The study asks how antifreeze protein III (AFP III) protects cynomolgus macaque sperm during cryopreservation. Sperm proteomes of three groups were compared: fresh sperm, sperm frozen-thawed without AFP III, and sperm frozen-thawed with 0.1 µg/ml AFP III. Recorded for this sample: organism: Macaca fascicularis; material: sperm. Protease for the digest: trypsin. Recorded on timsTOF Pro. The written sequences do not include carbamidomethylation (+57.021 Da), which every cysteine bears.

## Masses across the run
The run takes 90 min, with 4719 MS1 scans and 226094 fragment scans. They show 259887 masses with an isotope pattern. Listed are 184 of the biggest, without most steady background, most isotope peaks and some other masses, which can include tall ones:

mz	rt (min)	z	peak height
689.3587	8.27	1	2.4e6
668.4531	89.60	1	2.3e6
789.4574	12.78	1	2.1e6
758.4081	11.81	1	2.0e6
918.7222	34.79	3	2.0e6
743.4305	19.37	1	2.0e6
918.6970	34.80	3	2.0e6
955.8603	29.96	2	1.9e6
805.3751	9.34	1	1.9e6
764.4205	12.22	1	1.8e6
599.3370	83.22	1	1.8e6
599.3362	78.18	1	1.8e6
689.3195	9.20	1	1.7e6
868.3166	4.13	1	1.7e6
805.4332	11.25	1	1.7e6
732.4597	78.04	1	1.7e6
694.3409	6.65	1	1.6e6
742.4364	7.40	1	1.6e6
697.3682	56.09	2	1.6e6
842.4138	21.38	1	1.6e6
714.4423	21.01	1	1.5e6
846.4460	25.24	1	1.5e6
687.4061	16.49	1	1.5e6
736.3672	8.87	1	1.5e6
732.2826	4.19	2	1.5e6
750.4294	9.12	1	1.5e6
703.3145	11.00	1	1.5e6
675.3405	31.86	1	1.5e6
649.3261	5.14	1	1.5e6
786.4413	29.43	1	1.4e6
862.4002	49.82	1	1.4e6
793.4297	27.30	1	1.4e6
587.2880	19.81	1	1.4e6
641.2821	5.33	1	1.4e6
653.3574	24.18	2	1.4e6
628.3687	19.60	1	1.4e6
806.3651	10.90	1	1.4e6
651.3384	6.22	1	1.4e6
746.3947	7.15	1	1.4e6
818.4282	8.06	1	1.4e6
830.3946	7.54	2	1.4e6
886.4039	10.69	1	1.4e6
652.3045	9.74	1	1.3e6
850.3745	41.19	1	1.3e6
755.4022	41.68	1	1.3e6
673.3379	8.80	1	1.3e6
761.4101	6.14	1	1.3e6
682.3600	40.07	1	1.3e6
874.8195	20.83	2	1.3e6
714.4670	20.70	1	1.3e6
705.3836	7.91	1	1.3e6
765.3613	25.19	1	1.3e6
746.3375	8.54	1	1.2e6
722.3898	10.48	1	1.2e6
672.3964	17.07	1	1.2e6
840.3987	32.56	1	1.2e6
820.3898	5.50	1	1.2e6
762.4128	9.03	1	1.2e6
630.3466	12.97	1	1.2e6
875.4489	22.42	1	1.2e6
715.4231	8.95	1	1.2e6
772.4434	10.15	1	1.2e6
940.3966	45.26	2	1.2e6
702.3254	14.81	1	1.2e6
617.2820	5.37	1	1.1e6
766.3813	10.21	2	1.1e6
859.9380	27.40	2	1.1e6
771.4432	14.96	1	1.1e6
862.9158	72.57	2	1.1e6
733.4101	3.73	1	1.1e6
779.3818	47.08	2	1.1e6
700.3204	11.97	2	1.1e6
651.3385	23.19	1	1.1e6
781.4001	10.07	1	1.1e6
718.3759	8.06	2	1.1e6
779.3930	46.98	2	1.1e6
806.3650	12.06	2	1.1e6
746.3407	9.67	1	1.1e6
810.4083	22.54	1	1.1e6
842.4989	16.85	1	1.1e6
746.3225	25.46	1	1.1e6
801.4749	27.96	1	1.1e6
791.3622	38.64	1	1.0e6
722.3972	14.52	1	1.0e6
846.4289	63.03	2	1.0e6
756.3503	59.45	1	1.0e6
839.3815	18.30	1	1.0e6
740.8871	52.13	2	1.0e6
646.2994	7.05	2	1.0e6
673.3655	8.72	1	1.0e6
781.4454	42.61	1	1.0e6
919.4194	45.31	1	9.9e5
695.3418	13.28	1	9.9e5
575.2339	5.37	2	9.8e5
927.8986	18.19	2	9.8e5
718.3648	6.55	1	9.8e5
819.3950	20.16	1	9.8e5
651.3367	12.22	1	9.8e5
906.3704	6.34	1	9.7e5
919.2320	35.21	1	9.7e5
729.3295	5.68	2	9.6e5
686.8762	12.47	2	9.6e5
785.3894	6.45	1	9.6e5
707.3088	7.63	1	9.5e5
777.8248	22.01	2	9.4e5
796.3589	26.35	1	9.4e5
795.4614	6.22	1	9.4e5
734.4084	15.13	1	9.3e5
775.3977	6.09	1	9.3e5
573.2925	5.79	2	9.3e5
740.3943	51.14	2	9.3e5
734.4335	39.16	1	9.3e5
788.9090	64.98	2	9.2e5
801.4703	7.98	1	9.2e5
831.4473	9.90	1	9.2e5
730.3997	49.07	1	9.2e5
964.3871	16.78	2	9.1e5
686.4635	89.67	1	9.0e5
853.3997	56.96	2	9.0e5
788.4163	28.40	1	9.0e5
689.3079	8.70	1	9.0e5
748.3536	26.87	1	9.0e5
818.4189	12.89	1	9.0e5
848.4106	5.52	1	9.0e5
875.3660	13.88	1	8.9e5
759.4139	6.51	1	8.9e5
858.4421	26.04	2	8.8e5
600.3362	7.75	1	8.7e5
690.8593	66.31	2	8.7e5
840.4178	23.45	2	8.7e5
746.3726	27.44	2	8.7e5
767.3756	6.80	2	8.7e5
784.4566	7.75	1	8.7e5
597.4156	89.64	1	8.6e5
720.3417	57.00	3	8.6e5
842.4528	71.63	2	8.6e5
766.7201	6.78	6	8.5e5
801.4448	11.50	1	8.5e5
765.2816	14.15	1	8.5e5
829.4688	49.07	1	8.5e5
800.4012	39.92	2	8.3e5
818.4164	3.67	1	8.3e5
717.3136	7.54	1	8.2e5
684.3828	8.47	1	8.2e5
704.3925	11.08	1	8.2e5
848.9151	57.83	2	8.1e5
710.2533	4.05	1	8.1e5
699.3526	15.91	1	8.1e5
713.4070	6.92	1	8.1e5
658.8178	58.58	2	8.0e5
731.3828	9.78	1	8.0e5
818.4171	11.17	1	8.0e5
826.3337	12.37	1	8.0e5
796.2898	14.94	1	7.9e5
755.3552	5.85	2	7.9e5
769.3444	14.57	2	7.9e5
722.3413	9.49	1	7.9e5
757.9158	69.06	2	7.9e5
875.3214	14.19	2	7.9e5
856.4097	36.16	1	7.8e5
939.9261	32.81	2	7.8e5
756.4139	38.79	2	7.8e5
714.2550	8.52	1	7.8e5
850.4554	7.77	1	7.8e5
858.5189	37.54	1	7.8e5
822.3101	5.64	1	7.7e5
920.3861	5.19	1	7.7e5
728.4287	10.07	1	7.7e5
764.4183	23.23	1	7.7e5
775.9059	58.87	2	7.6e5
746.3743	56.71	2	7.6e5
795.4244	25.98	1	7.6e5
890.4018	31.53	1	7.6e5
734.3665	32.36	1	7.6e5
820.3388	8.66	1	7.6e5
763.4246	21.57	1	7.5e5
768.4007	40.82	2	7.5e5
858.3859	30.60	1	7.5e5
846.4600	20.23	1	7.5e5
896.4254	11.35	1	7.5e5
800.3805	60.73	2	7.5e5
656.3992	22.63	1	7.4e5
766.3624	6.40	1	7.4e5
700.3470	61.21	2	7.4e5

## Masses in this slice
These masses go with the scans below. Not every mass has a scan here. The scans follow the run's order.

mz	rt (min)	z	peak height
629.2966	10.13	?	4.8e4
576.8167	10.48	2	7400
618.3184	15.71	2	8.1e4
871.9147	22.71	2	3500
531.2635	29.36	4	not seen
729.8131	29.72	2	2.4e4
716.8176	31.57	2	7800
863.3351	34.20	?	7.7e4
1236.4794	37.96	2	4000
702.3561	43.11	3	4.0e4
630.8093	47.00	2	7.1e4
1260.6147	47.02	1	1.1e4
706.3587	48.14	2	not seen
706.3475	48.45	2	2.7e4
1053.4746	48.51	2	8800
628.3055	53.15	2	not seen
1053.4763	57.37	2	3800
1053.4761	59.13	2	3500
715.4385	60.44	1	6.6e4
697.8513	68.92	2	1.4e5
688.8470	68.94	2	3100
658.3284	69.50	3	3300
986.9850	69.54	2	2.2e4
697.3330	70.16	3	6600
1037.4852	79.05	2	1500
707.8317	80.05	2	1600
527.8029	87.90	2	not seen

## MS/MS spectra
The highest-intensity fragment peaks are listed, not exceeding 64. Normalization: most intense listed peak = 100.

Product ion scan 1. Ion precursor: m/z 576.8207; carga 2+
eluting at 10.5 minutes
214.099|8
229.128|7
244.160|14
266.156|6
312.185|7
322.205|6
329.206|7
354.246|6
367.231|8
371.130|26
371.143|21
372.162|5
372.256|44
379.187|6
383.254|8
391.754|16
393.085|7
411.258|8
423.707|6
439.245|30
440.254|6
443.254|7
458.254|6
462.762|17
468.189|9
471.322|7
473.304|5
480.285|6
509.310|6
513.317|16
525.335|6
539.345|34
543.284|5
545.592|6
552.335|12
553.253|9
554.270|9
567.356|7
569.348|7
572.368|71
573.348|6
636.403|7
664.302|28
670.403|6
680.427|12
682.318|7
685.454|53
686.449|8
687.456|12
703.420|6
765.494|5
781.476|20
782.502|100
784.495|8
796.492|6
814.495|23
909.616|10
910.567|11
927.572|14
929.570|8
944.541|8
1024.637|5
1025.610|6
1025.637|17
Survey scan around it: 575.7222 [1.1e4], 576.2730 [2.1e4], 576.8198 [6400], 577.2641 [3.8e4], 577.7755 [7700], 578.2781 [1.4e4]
Annotated peaks: 244.160: y2 +PK, 372.256: y3 +K, 471.322: y4 +V, 572.368: y5 +T, 685.454: y6 +L, 782.502: y7 +P, 391.754: y7++, 371.143: b3 +[Glu->pyro-Glu]-EVC, 468.189: b4 +P, 682.318: b6 +LT, 354.246: y3-H2O, 765.494: y7-NH3, 462.762: y8-H2O++, 664.302: b6-H2O, 411.258: int PLTV, 539.345: int PLTVK, 636.403: int PLTVKP
Rank 1: [Glu->pyro-Glu]-EVCPLTVKPK
Confidence: likely

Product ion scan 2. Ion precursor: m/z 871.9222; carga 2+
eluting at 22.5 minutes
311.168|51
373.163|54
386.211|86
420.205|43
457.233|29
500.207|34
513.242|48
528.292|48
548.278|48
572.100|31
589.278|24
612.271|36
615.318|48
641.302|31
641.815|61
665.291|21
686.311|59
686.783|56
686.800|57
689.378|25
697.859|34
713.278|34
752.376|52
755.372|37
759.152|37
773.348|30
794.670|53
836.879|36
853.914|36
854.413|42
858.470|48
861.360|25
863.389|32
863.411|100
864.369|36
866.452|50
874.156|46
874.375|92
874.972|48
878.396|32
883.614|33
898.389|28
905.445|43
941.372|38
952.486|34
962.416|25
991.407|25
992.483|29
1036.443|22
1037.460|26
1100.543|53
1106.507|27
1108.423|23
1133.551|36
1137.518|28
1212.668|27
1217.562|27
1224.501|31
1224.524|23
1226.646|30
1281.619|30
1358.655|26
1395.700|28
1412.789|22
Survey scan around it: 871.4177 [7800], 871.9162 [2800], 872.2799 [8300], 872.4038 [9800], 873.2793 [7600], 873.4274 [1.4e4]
Annotated peaks: 386.211: y3 +PNR, 528.292: y5 +AA, 615.318: y6 +S, 752.376: y7 +H, 952.486: y9 +SL, 1281.619: y12 +NTN, 697.859: y13++ +L, 878.396: b8, 773.348: b7-H2O, 861.360: b8-NH3, 863.411: precursor-NH3++
Rank 1: SFNLNTNSLHSAAPNR
Confidence: near certain

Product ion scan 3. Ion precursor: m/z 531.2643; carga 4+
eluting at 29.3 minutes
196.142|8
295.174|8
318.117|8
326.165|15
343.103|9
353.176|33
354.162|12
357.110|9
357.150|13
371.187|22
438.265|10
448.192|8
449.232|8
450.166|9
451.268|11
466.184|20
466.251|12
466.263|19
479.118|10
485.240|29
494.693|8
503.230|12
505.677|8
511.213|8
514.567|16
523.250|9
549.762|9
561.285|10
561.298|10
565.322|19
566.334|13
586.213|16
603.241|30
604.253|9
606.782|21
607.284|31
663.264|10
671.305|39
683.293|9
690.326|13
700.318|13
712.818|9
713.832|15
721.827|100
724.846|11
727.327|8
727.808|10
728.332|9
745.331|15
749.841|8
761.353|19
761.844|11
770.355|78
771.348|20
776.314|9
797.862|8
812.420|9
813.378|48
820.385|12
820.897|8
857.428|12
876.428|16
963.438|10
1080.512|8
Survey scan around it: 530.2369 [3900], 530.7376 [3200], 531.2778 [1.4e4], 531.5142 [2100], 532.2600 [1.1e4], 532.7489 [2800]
Annotated peaks: 466.184: y3 +MCR, 603.241: y4 +H, 813.378: y6 +PI, 485.240: y7++ +R, 549.762: y8++ +E, 606.782: y9++ +N, 671.305: y10++ +E, 721.827: y11++ +T, 770.355: y12++ +P, 876.428: y14++ +LV, 371.187: b3 +QLE, 318.117: y2-NH3, 586.213: y4-NH3, 1080.512: y8-H2O, 712.818: y11-H2O++, 761.353: y12-H2O++, 761.844: y12-NH3++, 353.176: b3-H2O, 354.162: b3-NH3, 466.263: b4-H2O, 565.322: b5-H2O, 727.327: int PTENER, 607.284: y9++ iso1
Rank 1: QLELVPTENERPIHMCR
Confidence: near certain

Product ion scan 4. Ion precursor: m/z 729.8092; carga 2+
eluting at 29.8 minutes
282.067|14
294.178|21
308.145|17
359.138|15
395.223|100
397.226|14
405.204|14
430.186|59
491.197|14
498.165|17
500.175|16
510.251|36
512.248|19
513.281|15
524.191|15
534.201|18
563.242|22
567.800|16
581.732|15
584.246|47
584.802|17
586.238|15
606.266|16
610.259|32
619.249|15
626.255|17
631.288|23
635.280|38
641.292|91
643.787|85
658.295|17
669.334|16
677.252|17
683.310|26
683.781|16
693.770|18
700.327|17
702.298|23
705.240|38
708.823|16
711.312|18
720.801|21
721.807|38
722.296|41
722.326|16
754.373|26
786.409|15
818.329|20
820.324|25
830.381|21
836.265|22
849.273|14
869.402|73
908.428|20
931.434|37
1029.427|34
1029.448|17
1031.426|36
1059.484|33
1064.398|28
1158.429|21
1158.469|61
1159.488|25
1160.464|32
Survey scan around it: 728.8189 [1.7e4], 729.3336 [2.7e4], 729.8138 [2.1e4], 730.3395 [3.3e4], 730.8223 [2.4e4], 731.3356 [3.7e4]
Annotated peaks: 294.178: y2 +FK, 395.223: y3 +T, 510.251: y4 +D, 641.292: y5 +M, 754.373: y6 +I, 869.402: y7 +D, 1029.427: y8 +C, 1158.469: y9 +E, 643.787: y10++ +K, 430.186: b4, 705.240: b6 +CD, 818.329: b7 +I, 1064.398: b9 +MD, 635.280: y10-NH3++, 524.191: b9-NH3++, 677.252: a6, 720.801: precursor-H2O++
Rank 1: GDKECDIMDTFK
Confidence: near certain

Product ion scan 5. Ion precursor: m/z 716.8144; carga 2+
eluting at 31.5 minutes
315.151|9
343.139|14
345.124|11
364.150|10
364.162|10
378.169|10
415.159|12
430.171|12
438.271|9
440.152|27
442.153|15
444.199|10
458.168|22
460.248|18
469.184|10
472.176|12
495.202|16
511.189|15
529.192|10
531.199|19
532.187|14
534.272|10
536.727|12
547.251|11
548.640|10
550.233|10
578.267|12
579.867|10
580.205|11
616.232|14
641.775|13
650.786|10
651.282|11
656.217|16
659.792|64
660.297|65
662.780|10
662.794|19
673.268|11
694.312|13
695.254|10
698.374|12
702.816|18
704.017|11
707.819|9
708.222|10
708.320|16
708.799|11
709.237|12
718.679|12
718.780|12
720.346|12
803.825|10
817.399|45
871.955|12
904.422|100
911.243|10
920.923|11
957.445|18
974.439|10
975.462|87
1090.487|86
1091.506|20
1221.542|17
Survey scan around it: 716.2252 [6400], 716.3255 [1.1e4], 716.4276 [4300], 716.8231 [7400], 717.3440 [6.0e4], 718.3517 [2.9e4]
Annotated peaks: 460.248: y4, 817.399: y7 +VEE, 904.422: y8 +S, 975.462: y9 +A, 1090.487: y10 +D, 1221.542: y11 +M, 659.792: y12++ +P, 343.139: b4, 458.168: b5 +D, 529.192: b6 +A, 616.232: b7 +S, 444.199: y8-NH3++, 957.445: y9-H2O, 650.786: y12-H2O++, 651.282: y12-NH3++, 440.152: b5-H2O, 511.189: b6-H2O, 430.171: a5, 707.819: precursor-H2O++, 415.159: int PMDA, 660.297: y12++ iso1
Rank 1: GGPMDASVEEEGVR
Confidence: near certain

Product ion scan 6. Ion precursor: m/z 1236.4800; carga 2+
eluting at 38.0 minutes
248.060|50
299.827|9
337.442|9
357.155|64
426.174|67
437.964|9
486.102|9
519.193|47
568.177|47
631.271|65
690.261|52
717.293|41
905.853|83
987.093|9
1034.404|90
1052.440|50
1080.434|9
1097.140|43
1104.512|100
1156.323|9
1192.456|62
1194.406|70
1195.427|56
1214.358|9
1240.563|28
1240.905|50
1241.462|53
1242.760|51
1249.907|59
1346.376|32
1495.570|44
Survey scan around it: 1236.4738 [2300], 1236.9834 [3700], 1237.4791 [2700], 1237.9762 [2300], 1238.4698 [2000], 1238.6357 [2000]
Annotated peaks: 1052.440: y9, 1495.570: y13, 357.155: b3 +CPV, 717.293: b6 +CLS, 1034.404: b9 +MEG, 1194.406: b10 +C
Rank 1: CPVCLSMEGCPEGTTEEMCPK
Confidence: very likely

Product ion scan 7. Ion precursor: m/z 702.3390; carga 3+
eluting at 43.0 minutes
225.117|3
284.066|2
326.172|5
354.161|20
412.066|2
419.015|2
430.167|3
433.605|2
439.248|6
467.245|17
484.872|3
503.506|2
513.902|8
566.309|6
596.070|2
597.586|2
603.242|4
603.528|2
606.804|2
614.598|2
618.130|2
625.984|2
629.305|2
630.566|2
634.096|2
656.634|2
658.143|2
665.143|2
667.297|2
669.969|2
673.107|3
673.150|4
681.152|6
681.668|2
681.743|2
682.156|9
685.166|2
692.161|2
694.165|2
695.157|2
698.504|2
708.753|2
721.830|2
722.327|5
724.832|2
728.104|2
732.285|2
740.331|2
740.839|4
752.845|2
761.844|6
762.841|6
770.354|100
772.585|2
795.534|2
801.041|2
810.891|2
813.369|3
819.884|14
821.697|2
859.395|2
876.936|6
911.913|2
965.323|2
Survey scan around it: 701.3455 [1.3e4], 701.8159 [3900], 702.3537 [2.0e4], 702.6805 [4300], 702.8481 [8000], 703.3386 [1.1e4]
Against scan 3, the neutral mass is about 17.03 Da lighter. Shared peaks include scan 3's y4, y6, y11++ and y12++. Moved by the same mass: that scan's b3 to 354.161.
Annotated peaks: 603.242: y4, 813.369: y6 +PI, 721.830: y11++, 770.354: y12++ +P, 819.884: y13++ +V, 225.117: b2 +[Gln->pyro-Glu]-QL, 354.161: b3 +E, 467.245: b4 +L, 566.309: b5 +V, 761.844: y12-NH3++, 810.891: y13-H2O++, 876.936: b15-H2O++, 326.172: a3, 439.248: a4
Rank 1: [Gln->pyro-Glu]-QLELVPTENERPIHMCR
Confidence: very likely

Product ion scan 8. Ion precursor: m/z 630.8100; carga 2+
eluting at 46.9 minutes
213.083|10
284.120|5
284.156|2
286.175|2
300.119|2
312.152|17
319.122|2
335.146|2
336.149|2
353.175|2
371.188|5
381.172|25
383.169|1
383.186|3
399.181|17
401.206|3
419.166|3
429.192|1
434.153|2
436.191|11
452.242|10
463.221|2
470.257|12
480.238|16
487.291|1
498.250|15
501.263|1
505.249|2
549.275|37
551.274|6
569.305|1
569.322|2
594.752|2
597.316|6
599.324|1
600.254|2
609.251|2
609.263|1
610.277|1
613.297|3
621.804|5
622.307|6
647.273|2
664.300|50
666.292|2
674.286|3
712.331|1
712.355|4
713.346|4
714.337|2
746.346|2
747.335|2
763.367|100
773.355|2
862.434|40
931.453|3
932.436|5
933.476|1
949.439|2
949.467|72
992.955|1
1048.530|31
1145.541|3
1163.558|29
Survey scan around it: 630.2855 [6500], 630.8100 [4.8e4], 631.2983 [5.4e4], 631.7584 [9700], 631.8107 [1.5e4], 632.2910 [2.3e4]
Annotated peaks: 335.146: y2 +CR, 436.191: y3 +T, 549.275: y4 +L, 664.300: y5 +D, 763.367: y6 +V, 862.434: y7 +V, 949.467: y8 +S, 1048.530: y9 +V, 1163.558: y10 +D, 213.083: b2 +PD, 312.152: b3 +V, 399.181: b4 +S, 498.250: b5 +V, 597.316: b6 +V, 419.166: y3-NH3, 647.273: y5-NH3, 746.346: y6-NH3, 931.453: y8-H2O, 932.436: y8-NH3, 1145.541: y10-H2O, 381.172: b4-H2O, 480.238: b5-H2O, 284.156: a3, 371.188: a4, 470.257: a5, 569.322: a6, 621.804: precursor-H2O++, 622.307: precursor-H2O++ iso1
Rank 1: PDVSVVDLTCR
Confidence: near certain

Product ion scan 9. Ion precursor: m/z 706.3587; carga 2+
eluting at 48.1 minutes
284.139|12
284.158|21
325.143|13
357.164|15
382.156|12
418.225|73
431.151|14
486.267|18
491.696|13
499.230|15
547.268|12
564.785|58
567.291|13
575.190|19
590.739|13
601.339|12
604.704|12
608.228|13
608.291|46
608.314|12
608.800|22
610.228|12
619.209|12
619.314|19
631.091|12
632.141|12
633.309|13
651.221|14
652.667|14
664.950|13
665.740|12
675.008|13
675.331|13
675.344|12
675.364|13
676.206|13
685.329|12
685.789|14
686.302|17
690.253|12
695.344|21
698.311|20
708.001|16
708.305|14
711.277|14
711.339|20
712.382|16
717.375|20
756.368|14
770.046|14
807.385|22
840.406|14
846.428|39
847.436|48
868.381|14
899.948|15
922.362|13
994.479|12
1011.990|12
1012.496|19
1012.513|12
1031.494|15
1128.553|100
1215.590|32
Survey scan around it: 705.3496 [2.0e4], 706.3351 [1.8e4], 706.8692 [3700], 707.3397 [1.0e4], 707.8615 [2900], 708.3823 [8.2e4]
Annotated peaks: 418.225: y4, 547.268: y5 +E, 717.375: y7 +VA, 1031.494: y9 +WQ, 1128.553: y10 +P, 564.785: y10++, 1215.590: y11 +S, 608.291: y11++, 284.158: b3 +PVS, 567.291: b5 +PW, 695.344: b6 +Q, 994.479: b9 +VAE, 847.436: b8-H2O, 711.339: int PWQVAE
Rank 1: PVSPWQVAEPSSK
Confidence: near certain

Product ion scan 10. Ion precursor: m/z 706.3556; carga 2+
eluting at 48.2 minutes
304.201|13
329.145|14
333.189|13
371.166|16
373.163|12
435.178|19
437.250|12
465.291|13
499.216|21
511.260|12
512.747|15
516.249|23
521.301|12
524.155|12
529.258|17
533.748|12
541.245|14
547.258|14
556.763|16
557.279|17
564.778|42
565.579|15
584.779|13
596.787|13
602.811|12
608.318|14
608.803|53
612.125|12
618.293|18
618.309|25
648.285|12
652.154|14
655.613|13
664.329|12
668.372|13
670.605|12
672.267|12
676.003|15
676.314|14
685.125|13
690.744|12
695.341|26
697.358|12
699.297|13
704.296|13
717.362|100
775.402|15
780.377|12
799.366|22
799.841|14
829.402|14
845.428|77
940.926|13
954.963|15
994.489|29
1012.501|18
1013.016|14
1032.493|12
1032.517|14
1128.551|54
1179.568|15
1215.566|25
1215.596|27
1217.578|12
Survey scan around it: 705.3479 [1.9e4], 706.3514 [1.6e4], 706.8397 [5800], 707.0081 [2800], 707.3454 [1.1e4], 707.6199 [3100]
The same precursor as scan 9 and at about the same time. The peaks in common include scan 9's b6, b9, y5, y7, y10, y10++ and y11.
Annotated peaks: 547.258: y5, 618.309: y6 +A, 717.362: y7 +V, 845.428: y8 +Q, 516.249: y9++ +W, 1128.551: y10 +P, 564.778: y10++, 1215.596: y11 +S, 695.341: b6, 994.489: b9 +VAE, 529.258: y5-H2O, 697.358: precursor-H2O++, 371.166: int SPW, 511.260: int PWQV
Rank 1: PVSPWQVAEPSSK
Confidence: near certain

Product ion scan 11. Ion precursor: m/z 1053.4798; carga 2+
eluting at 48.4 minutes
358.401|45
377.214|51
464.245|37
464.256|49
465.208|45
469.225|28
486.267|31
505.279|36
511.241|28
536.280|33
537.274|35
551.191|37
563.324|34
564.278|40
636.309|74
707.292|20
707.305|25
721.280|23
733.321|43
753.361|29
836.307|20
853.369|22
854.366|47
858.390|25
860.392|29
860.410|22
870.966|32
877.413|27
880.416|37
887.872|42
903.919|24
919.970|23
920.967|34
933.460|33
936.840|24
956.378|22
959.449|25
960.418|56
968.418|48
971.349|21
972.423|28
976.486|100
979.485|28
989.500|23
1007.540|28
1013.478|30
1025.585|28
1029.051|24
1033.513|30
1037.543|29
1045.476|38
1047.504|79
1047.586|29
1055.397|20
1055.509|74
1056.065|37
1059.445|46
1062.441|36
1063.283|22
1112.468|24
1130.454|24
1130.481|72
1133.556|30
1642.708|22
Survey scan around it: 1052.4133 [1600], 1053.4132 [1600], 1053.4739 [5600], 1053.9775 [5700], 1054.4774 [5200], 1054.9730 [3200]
Annotated peaks: 377.214: y3 +VMK, 464.256: y4 +S, 563.324: y5 +V, 972.423: y8 +DM[Oxidation]M[Oxidation], 1059.445: y9 +S, 1130.481: y10 +A, 853.369: y15++, 968.418: y17++ +MV, 564.278: b5, 877.413: b8 +ANQ, 976.486: b9 +V, 1047.504: b10 +A, 1642.708: b15, 1112.468: y10-H2O, 860.392: b8-NH3, 959.449: b9-NH3
Rank 1: GLMVYANQVASDM[Oxidation]M[Oxidation]VSVMK
Confidence: very likely

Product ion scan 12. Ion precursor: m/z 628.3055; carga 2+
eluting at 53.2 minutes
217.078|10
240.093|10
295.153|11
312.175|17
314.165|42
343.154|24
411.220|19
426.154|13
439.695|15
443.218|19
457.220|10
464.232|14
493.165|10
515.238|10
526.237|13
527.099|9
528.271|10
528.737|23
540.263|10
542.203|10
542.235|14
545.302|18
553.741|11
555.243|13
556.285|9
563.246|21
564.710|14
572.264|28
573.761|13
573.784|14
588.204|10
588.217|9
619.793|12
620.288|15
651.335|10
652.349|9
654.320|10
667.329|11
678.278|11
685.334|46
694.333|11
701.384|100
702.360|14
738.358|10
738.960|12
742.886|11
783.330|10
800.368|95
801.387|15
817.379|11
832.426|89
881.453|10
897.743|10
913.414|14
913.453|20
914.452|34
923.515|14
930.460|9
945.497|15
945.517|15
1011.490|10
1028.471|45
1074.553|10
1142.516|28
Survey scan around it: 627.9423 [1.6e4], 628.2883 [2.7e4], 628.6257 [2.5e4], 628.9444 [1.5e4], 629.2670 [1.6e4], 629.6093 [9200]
Annotated peaks: 312.175: y2 +HR, 443.218: y3 +M, 685.334: y5 +EL, 800.368: y6 +D, 913.453: y7 +L, 457.220: y7++, 1028.471: y8 +D, 1142.516: y9 +N, 343.154: b3 +LND, 295.153: y2-NH3, 667.329: y5-H2O, 783.330: y6-NH3, 563.246: y9-NH3++, 619.793: precursor-NH3++
Rank 1: LNDLDELMHR
Confidence: near certain

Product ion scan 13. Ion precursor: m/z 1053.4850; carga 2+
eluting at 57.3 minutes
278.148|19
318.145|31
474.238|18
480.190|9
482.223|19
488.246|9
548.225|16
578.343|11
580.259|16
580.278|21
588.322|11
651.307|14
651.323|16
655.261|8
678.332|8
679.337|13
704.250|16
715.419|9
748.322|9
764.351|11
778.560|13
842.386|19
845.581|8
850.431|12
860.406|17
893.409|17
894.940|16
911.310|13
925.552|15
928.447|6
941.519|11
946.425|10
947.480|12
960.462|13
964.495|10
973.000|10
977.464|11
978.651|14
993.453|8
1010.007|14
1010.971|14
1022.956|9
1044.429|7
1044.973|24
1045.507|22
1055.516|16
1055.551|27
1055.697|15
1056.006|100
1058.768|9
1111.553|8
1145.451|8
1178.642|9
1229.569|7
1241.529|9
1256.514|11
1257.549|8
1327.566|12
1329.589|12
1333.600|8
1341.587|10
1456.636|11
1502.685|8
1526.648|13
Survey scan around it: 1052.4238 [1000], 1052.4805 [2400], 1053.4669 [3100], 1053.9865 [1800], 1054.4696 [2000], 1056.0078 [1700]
Annotated peaks: 318.145: b3 +GLM[Oxidation], 580.278: b5 +VY, 651.323: b6 +A, 893.409: b8 +NQ, 748.322: b7-NH3, 1045.507: b10-H2O, 1526.648: b14-NH3, 1044.973: precursor-NH3++
Rank 1: GLM[Oxidation]VYANQVASDMM[Oxidation]VSVMK
Confidence: long shot
Next best: GLM[Oxidation]VYANQVASDM[Oxidation]MVSVMK (long shot)
The peaks do not settle the modification site.

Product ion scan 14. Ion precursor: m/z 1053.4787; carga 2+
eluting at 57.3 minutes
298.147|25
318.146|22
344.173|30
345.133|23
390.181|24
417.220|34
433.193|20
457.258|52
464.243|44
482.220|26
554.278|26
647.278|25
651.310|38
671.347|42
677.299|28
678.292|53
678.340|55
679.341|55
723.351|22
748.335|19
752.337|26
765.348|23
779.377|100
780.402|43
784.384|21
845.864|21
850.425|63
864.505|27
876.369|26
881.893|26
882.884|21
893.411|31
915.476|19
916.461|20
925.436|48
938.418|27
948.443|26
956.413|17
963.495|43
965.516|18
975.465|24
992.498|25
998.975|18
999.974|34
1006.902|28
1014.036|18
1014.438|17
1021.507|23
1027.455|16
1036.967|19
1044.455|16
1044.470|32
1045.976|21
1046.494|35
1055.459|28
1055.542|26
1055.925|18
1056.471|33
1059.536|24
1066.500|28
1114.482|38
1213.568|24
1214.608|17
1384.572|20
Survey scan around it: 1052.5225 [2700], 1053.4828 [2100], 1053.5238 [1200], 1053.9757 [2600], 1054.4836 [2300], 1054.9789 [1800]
Annotated peaks: 464.243: y4, 956.413: y8, 1114.482: y10 +AS, 1213.568: y11 +V, 318.146: b3 +GLM[Oxidation], 417.220: b4 +V, 651.310: b6 +YA, 765.348: b7 +N, 893.411: b8 +Q, 992.498: b9 +V, 938.418: y8-H2O, 748.335: b7-NH3, 876.369: b8-NH3, 975.465: b9-NH3, 1046.494: b10-NH3, 1044.470: precursor-H2O++
Rank 1: GLM[Oxidation]VYANQVASDM[Oxidation]MVSVMK
Confidence: toss-up
Next best: GLM[Oxidation]VYANQVASDMM[Oxidation]VSVMK (long shot)
The peaks do not settle the modification site.

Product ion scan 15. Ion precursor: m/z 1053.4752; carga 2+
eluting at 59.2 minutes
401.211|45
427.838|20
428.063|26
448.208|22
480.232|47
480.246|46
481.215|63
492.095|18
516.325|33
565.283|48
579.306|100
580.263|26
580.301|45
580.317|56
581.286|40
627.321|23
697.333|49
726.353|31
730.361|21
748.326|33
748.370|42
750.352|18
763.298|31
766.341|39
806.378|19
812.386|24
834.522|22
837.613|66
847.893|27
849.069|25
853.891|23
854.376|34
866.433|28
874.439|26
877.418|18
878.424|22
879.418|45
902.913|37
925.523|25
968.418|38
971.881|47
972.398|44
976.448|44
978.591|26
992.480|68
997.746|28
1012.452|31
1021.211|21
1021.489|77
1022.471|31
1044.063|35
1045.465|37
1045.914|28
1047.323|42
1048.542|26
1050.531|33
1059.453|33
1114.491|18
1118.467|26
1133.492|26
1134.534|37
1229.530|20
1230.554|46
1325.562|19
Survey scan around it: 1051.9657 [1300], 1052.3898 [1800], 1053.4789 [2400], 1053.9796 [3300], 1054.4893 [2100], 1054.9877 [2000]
The same precursor as scan 11, but 11 min later. A modification may sit on another residue here, which would move the fragments between the two sites. The peaks in common include that scan's b8, y9 and y17++.
Annotated peaks: 480.246: y4, 579.306: y5 +V, 726.353: y6 +M[Oxidation], 972.398: y8 +DM, 1059.453: y9 +S, 1229.530: y11 +VA, 902.913: y16++, 968.418: y17++ +M, 877.418: b8, 1134.534: b11 +VAS, 1021.489: precursor-CH4SO++
Rank 1: GLMVYANQVASDMM[Oxidation]VSVM[Oxidation]K
Confidence: likely
Next best: GLMVYANQVASDM[Oxidation]MVSVM[Oxidation]K (long shot)
The peaks do not settle the modification site.

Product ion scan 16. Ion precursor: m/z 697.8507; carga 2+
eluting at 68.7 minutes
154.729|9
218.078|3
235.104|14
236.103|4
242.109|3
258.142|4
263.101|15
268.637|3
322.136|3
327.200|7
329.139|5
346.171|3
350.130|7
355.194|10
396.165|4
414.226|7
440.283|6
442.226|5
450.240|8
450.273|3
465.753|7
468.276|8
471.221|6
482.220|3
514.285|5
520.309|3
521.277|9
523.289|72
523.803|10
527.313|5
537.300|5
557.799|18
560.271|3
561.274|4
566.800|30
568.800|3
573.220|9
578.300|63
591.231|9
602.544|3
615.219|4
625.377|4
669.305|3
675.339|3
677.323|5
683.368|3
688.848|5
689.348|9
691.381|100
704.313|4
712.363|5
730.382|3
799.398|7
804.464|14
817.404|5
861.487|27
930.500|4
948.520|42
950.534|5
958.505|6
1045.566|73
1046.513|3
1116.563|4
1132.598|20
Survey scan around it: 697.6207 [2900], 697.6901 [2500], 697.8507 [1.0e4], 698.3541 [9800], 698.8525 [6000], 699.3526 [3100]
Annotated peaks: 450.240: y3 +FQR, 521.277: y4 +A, 578.300: y5 +G, 691.381: y6 +L, 804.464: y7 +I, 861.487: y8 +G, 948.520: y9 +S, 1045.566: y10 +P, 523.289: y10++, 1132.598: y11 +S, 566.800: y11++, 263.101: b2 +DF, 350.130: b3 +S, 591.231: b6 +PSG, 704.313: b7 +I, 817.404: b8 +L, 561.274: y5-NH3, 930.500: y9-H2O, 465.753: y9-H2O++, 514.285: y10-H2O++, 557.799: y11-H2O++, 573.220: b6-H2O, 799.398: b8-H2O, 235.104: a2, 322.136: a3, 688.848: precursor-H2O++, 689.348: precursor-NH3++, 242.109: int PSG, 258.142: int SGI, 329.139: int SPSG, 355.194: int PSGI, 468.276: int PSGIL
Rank 1: DFSPSGILGAFQR
Confidence: near certain

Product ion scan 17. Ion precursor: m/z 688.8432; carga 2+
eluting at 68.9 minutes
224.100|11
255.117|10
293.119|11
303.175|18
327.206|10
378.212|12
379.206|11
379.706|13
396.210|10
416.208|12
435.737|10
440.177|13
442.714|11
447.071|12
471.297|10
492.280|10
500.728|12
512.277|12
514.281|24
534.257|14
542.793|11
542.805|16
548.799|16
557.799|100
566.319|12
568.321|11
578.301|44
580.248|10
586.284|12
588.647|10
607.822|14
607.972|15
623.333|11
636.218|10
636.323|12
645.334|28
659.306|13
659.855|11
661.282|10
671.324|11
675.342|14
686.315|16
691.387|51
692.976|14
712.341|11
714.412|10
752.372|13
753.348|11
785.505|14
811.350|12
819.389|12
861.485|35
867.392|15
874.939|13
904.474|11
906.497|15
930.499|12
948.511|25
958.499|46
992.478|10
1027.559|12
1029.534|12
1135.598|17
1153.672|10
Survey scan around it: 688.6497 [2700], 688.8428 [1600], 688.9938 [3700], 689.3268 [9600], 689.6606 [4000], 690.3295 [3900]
Relative to scan 16, the neutral mass is about 18.01 Da lighter. Recurring here: scan 16's y5, y6 and y8. Moved by the same mass, divided by the ion's charge: that scan's y9 to 930.499, y10 to 1027.559, y10++ to 514.281, y11++ to 557.799.
Annotated peaks: 303.175: y2 +QR, 578.301: y5 +GAF, 691.387: y6 +L, 861.485: y8 +GI, 930.499: y9 +S[Dehydrated], 1027.559: y10 +P, 514.281: y10++, 557.799: y11++ +S, 686.315: b7, 548.799: y11-H2O++, 224.100: int PS[Dehydrated]G
Rank 1: DFSPS[Dehydrated]GILGAFQR
Confidence: very likely

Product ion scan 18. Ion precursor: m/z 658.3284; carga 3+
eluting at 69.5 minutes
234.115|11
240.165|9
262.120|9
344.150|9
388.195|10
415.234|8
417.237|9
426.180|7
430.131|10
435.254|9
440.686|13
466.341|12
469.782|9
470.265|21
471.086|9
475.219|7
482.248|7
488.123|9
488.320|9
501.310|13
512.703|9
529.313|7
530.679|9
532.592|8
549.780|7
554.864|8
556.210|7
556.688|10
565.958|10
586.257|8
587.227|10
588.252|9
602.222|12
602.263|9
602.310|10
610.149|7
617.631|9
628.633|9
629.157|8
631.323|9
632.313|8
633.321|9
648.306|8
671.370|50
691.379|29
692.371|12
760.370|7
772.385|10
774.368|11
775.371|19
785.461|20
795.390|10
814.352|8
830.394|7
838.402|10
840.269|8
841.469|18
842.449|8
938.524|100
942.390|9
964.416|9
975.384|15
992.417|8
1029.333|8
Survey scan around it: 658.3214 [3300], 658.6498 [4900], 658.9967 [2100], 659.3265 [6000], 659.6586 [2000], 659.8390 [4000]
Annotated peaks: 671.370: y5, 841.469: y7 +GL, 938.524: y8 +P, 549.780: y9++ +C, 774.368: b8
Rank 1: GVLNFGGETCPGLFLYTK
Confidence: very likely

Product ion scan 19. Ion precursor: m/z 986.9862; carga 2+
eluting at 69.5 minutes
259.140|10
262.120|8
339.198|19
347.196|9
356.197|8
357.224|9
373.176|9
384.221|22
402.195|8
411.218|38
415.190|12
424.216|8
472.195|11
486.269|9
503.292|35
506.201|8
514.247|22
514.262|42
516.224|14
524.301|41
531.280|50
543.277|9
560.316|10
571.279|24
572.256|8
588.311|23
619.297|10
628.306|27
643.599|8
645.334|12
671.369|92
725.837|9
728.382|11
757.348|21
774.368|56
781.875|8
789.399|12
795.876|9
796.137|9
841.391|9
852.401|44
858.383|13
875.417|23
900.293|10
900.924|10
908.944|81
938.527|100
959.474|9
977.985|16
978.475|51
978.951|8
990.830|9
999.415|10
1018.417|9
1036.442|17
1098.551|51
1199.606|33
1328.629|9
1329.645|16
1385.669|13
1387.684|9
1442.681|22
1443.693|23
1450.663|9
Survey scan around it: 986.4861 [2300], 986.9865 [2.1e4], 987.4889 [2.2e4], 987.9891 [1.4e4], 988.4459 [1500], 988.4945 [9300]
Same neutral mass as scan 18, at another charge and at about the same time. Shared peaks include that scan's b8, y5 and y8.
Annotated peaks: 411.218: y3 +YTK, 524.301: y4 +L, 671.369: y5 +F, 938.527: y8 +PGL, 1098.551: y9 +C, 1199.606: y10 +T, 1328.629: y11 +E, 1385.669: y12 +G, 1442.681: y13 +G, 852.401: y15++ +NF, 908.944: y16++ +L, 384.221: b4, 531.280: b5 +F, 588.311: b6 +G, 645.334: b7 +G, 774.368: b8 +E, 875.417: b9 +T, 514.262: b5-NH3, 571.279: b6-NH3, 628.306: b7-NH3, 757.348: b8-NH3, 858.383: b9-NH3, 1018.417: b10-NH3, 503.292: a5, 560.316: a6, 977.985: precursor-H2O++, 978.475: precursor-NH3++, 424.216: int FLY, 1443.693: y13 iso1
Rank 1: GVLNFGGETCPGLFLYTK
Confidence: near certain

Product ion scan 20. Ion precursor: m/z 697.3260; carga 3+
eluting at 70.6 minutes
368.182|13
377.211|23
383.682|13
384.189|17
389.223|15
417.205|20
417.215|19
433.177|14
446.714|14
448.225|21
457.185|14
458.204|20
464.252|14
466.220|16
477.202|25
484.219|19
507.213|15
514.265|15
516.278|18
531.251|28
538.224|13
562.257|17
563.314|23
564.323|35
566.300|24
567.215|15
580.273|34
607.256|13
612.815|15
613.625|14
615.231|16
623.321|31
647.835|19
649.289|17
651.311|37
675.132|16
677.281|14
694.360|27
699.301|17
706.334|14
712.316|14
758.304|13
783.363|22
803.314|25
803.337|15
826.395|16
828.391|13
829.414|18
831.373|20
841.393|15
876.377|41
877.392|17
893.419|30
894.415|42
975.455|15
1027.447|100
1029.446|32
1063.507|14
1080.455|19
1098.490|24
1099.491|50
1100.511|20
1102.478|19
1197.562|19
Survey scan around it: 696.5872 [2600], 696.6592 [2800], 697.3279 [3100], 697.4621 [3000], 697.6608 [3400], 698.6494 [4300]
Annotated peaks: 464.252: y4, 563.314: y5 +V, 694.360: y6 +M, 1027.447: y9 +SDM, 1098.490: y10 +A, 1197.562: y11 +V, 417.215: b4, 580.273: b5 +Y, 651.311: b6 +A, 893.419: b8 +NQ, 1063.507: b10 +VA, 828.391: y15-H2O++, 516.278: b5-CH4SO, 562.257: b5-H2O, 829.414: b8-CH4SO, 876.377: b8-NH3, 975.455: b9-NH3, 623.321: a6, 477.202: int YANQ
Rank 1: GLM[Oxidation]VYANQVASDMMVSVMK
Confidence: near certain

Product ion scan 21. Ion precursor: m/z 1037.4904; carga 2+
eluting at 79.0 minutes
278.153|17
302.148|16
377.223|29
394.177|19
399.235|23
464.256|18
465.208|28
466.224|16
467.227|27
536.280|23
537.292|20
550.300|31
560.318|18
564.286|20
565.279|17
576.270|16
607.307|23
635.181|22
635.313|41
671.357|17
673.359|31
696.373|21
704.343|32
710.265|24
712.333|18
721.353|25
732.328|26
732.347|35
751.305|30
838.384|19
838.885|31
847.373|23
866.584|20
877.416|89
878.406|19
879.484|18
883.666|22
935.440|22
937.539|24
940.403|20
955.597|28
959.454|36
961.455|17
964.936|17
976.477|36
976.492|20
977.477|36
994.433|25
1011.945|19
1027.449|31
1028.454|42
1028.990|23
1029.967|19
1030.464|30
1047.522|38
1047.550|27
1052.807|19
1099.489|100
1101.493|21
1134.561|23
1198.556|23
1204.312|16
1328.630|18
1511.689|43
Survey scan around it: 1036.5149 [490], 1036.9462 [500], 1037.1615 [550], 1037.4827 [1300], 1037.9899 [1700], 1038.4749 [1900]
Relative to scan 20, this peptide measures about 15.99 Da lighter. Shared peaks include scan 20's y4 and y9. Moved by the same mass: that scan's b5 to 564.286, b6 to 635.313, b8 to 877.416, b10 to 1047.522.
Annotated peaks: 278.153: y2 +MK, 377.223: y3 +V, 464.256: y4 +S, 1027.449: y9, 302.148: b3 +GLM, 564.286: b5 +VY, 635.313: b6 +A, 877.416: b8 +NQ, 976.492: b9 +V, 1047.522: b10 +A, 1134.561: b11 +S, 1511.689: b14 +DMM, 878.406: y16-NH3++, 732.347: b7-NH3, 959.454: b9-NH3, 1028.990: precursor-NH3++, 394.177: int MVY
Rank 1: GLMVYANQVASDMMVSVMK
Confidence: near certain

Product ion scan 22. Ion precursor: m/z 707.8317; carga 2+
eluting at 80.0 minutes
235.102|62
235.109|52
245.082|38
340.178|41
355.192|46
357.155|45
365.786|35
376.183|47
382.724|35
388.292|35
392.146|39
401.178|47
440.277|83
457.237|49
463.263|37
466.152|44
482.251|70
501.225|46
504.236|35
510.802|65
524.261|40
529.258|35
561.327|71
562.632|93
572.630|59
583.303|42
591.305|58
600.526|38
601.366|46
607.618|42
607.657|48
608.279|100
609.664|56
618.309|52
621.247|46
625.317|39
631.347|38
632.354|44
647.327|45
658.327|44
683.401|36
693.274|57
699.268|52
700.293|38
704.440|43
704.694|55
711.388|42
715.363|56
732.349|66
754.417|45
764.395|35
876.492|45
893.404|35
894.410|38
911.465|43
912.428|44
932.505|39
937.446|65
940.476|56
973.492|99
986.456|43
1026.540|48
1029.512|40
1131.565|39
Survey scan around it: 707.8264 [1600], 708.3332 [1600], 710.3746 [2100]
Annotated peaks: none made
Rank 1: no confident match

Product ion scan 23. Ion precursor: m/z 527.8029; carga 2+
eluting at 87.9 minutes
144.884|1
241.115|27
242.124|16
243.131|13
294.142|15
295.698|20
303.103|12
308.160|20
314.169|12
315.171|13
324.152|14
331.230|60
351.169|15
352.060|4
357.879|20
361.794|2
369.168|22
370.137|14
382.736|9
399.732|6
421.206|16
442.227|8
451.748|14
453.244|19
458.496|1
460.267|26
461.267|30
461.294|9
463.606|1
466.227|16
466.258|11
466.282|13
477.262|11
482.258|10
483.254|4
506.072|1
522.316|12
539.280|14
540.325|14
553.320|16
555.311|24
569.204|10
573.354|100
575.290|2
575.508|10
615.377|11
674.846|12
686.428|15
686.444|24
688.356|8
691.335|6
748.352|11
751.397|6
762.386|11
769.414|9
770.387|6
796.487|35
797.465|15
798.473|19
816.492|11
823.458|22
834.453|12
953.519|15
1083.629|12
Annotated peaks: none made
Rank 1: no confident match

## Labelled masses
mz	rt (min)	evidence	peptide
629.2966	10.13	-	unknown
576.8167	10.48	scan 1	[Glu->pyro-Glu]-EVCPLTVKPK (uncertain)
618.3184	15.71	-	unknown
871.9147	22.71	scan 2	SFNLNTNSLHSAAPNR
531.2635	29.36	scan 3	QLELVPTENERPIHMCR
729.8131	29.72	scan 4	GDKECDIMDTFK
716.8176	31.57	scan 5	GGPMDASVEEEGVR
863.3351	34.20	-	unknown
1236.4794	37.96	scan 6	CPVCLSMEGCPEGTTEEMCPK
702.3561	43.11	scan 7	[Gln->pyro-Glu]-QLELVPTENERPIHMCR
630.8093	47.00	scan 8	PDVSVVDLTCR
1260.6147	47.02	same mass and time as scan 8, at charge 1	PDVSVVDLTCR
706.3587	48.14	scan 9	PVSPWQVAEPSSK
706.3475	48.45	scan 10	PVSPWQVAEPSSK
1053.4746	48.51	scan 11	GLMVYANQVASDM[Oxidation]M[Oxidation]VSVMK
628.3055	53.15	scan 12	LNDLDELMHR
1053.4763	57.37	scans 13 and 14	GLM[Oxidation]VYANQVASDM[Oxidation]MVSVMK (site uncertain)
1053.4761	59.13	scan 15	GLMVYANQVASDMM[Oxidation]VSVM[Oxidation]K (site uncertain)
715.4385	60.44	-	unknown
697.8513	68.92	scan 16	DFSPSGILGAFQR
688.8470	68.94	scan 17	DFSPS[Dehydrated]GILGAFQR
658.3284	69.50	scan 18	GVLNFGGETCPGLFLYTK
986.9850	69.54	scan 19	GVLNFGGETCPGLFLYTK
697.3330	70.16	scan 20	GLM[Oxidation]VYANQVASDMMVSVMK
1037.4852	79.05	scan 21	GLMVYANQVASDMMVSVMK
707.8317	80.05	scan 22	unknown
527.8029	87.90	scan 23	unknown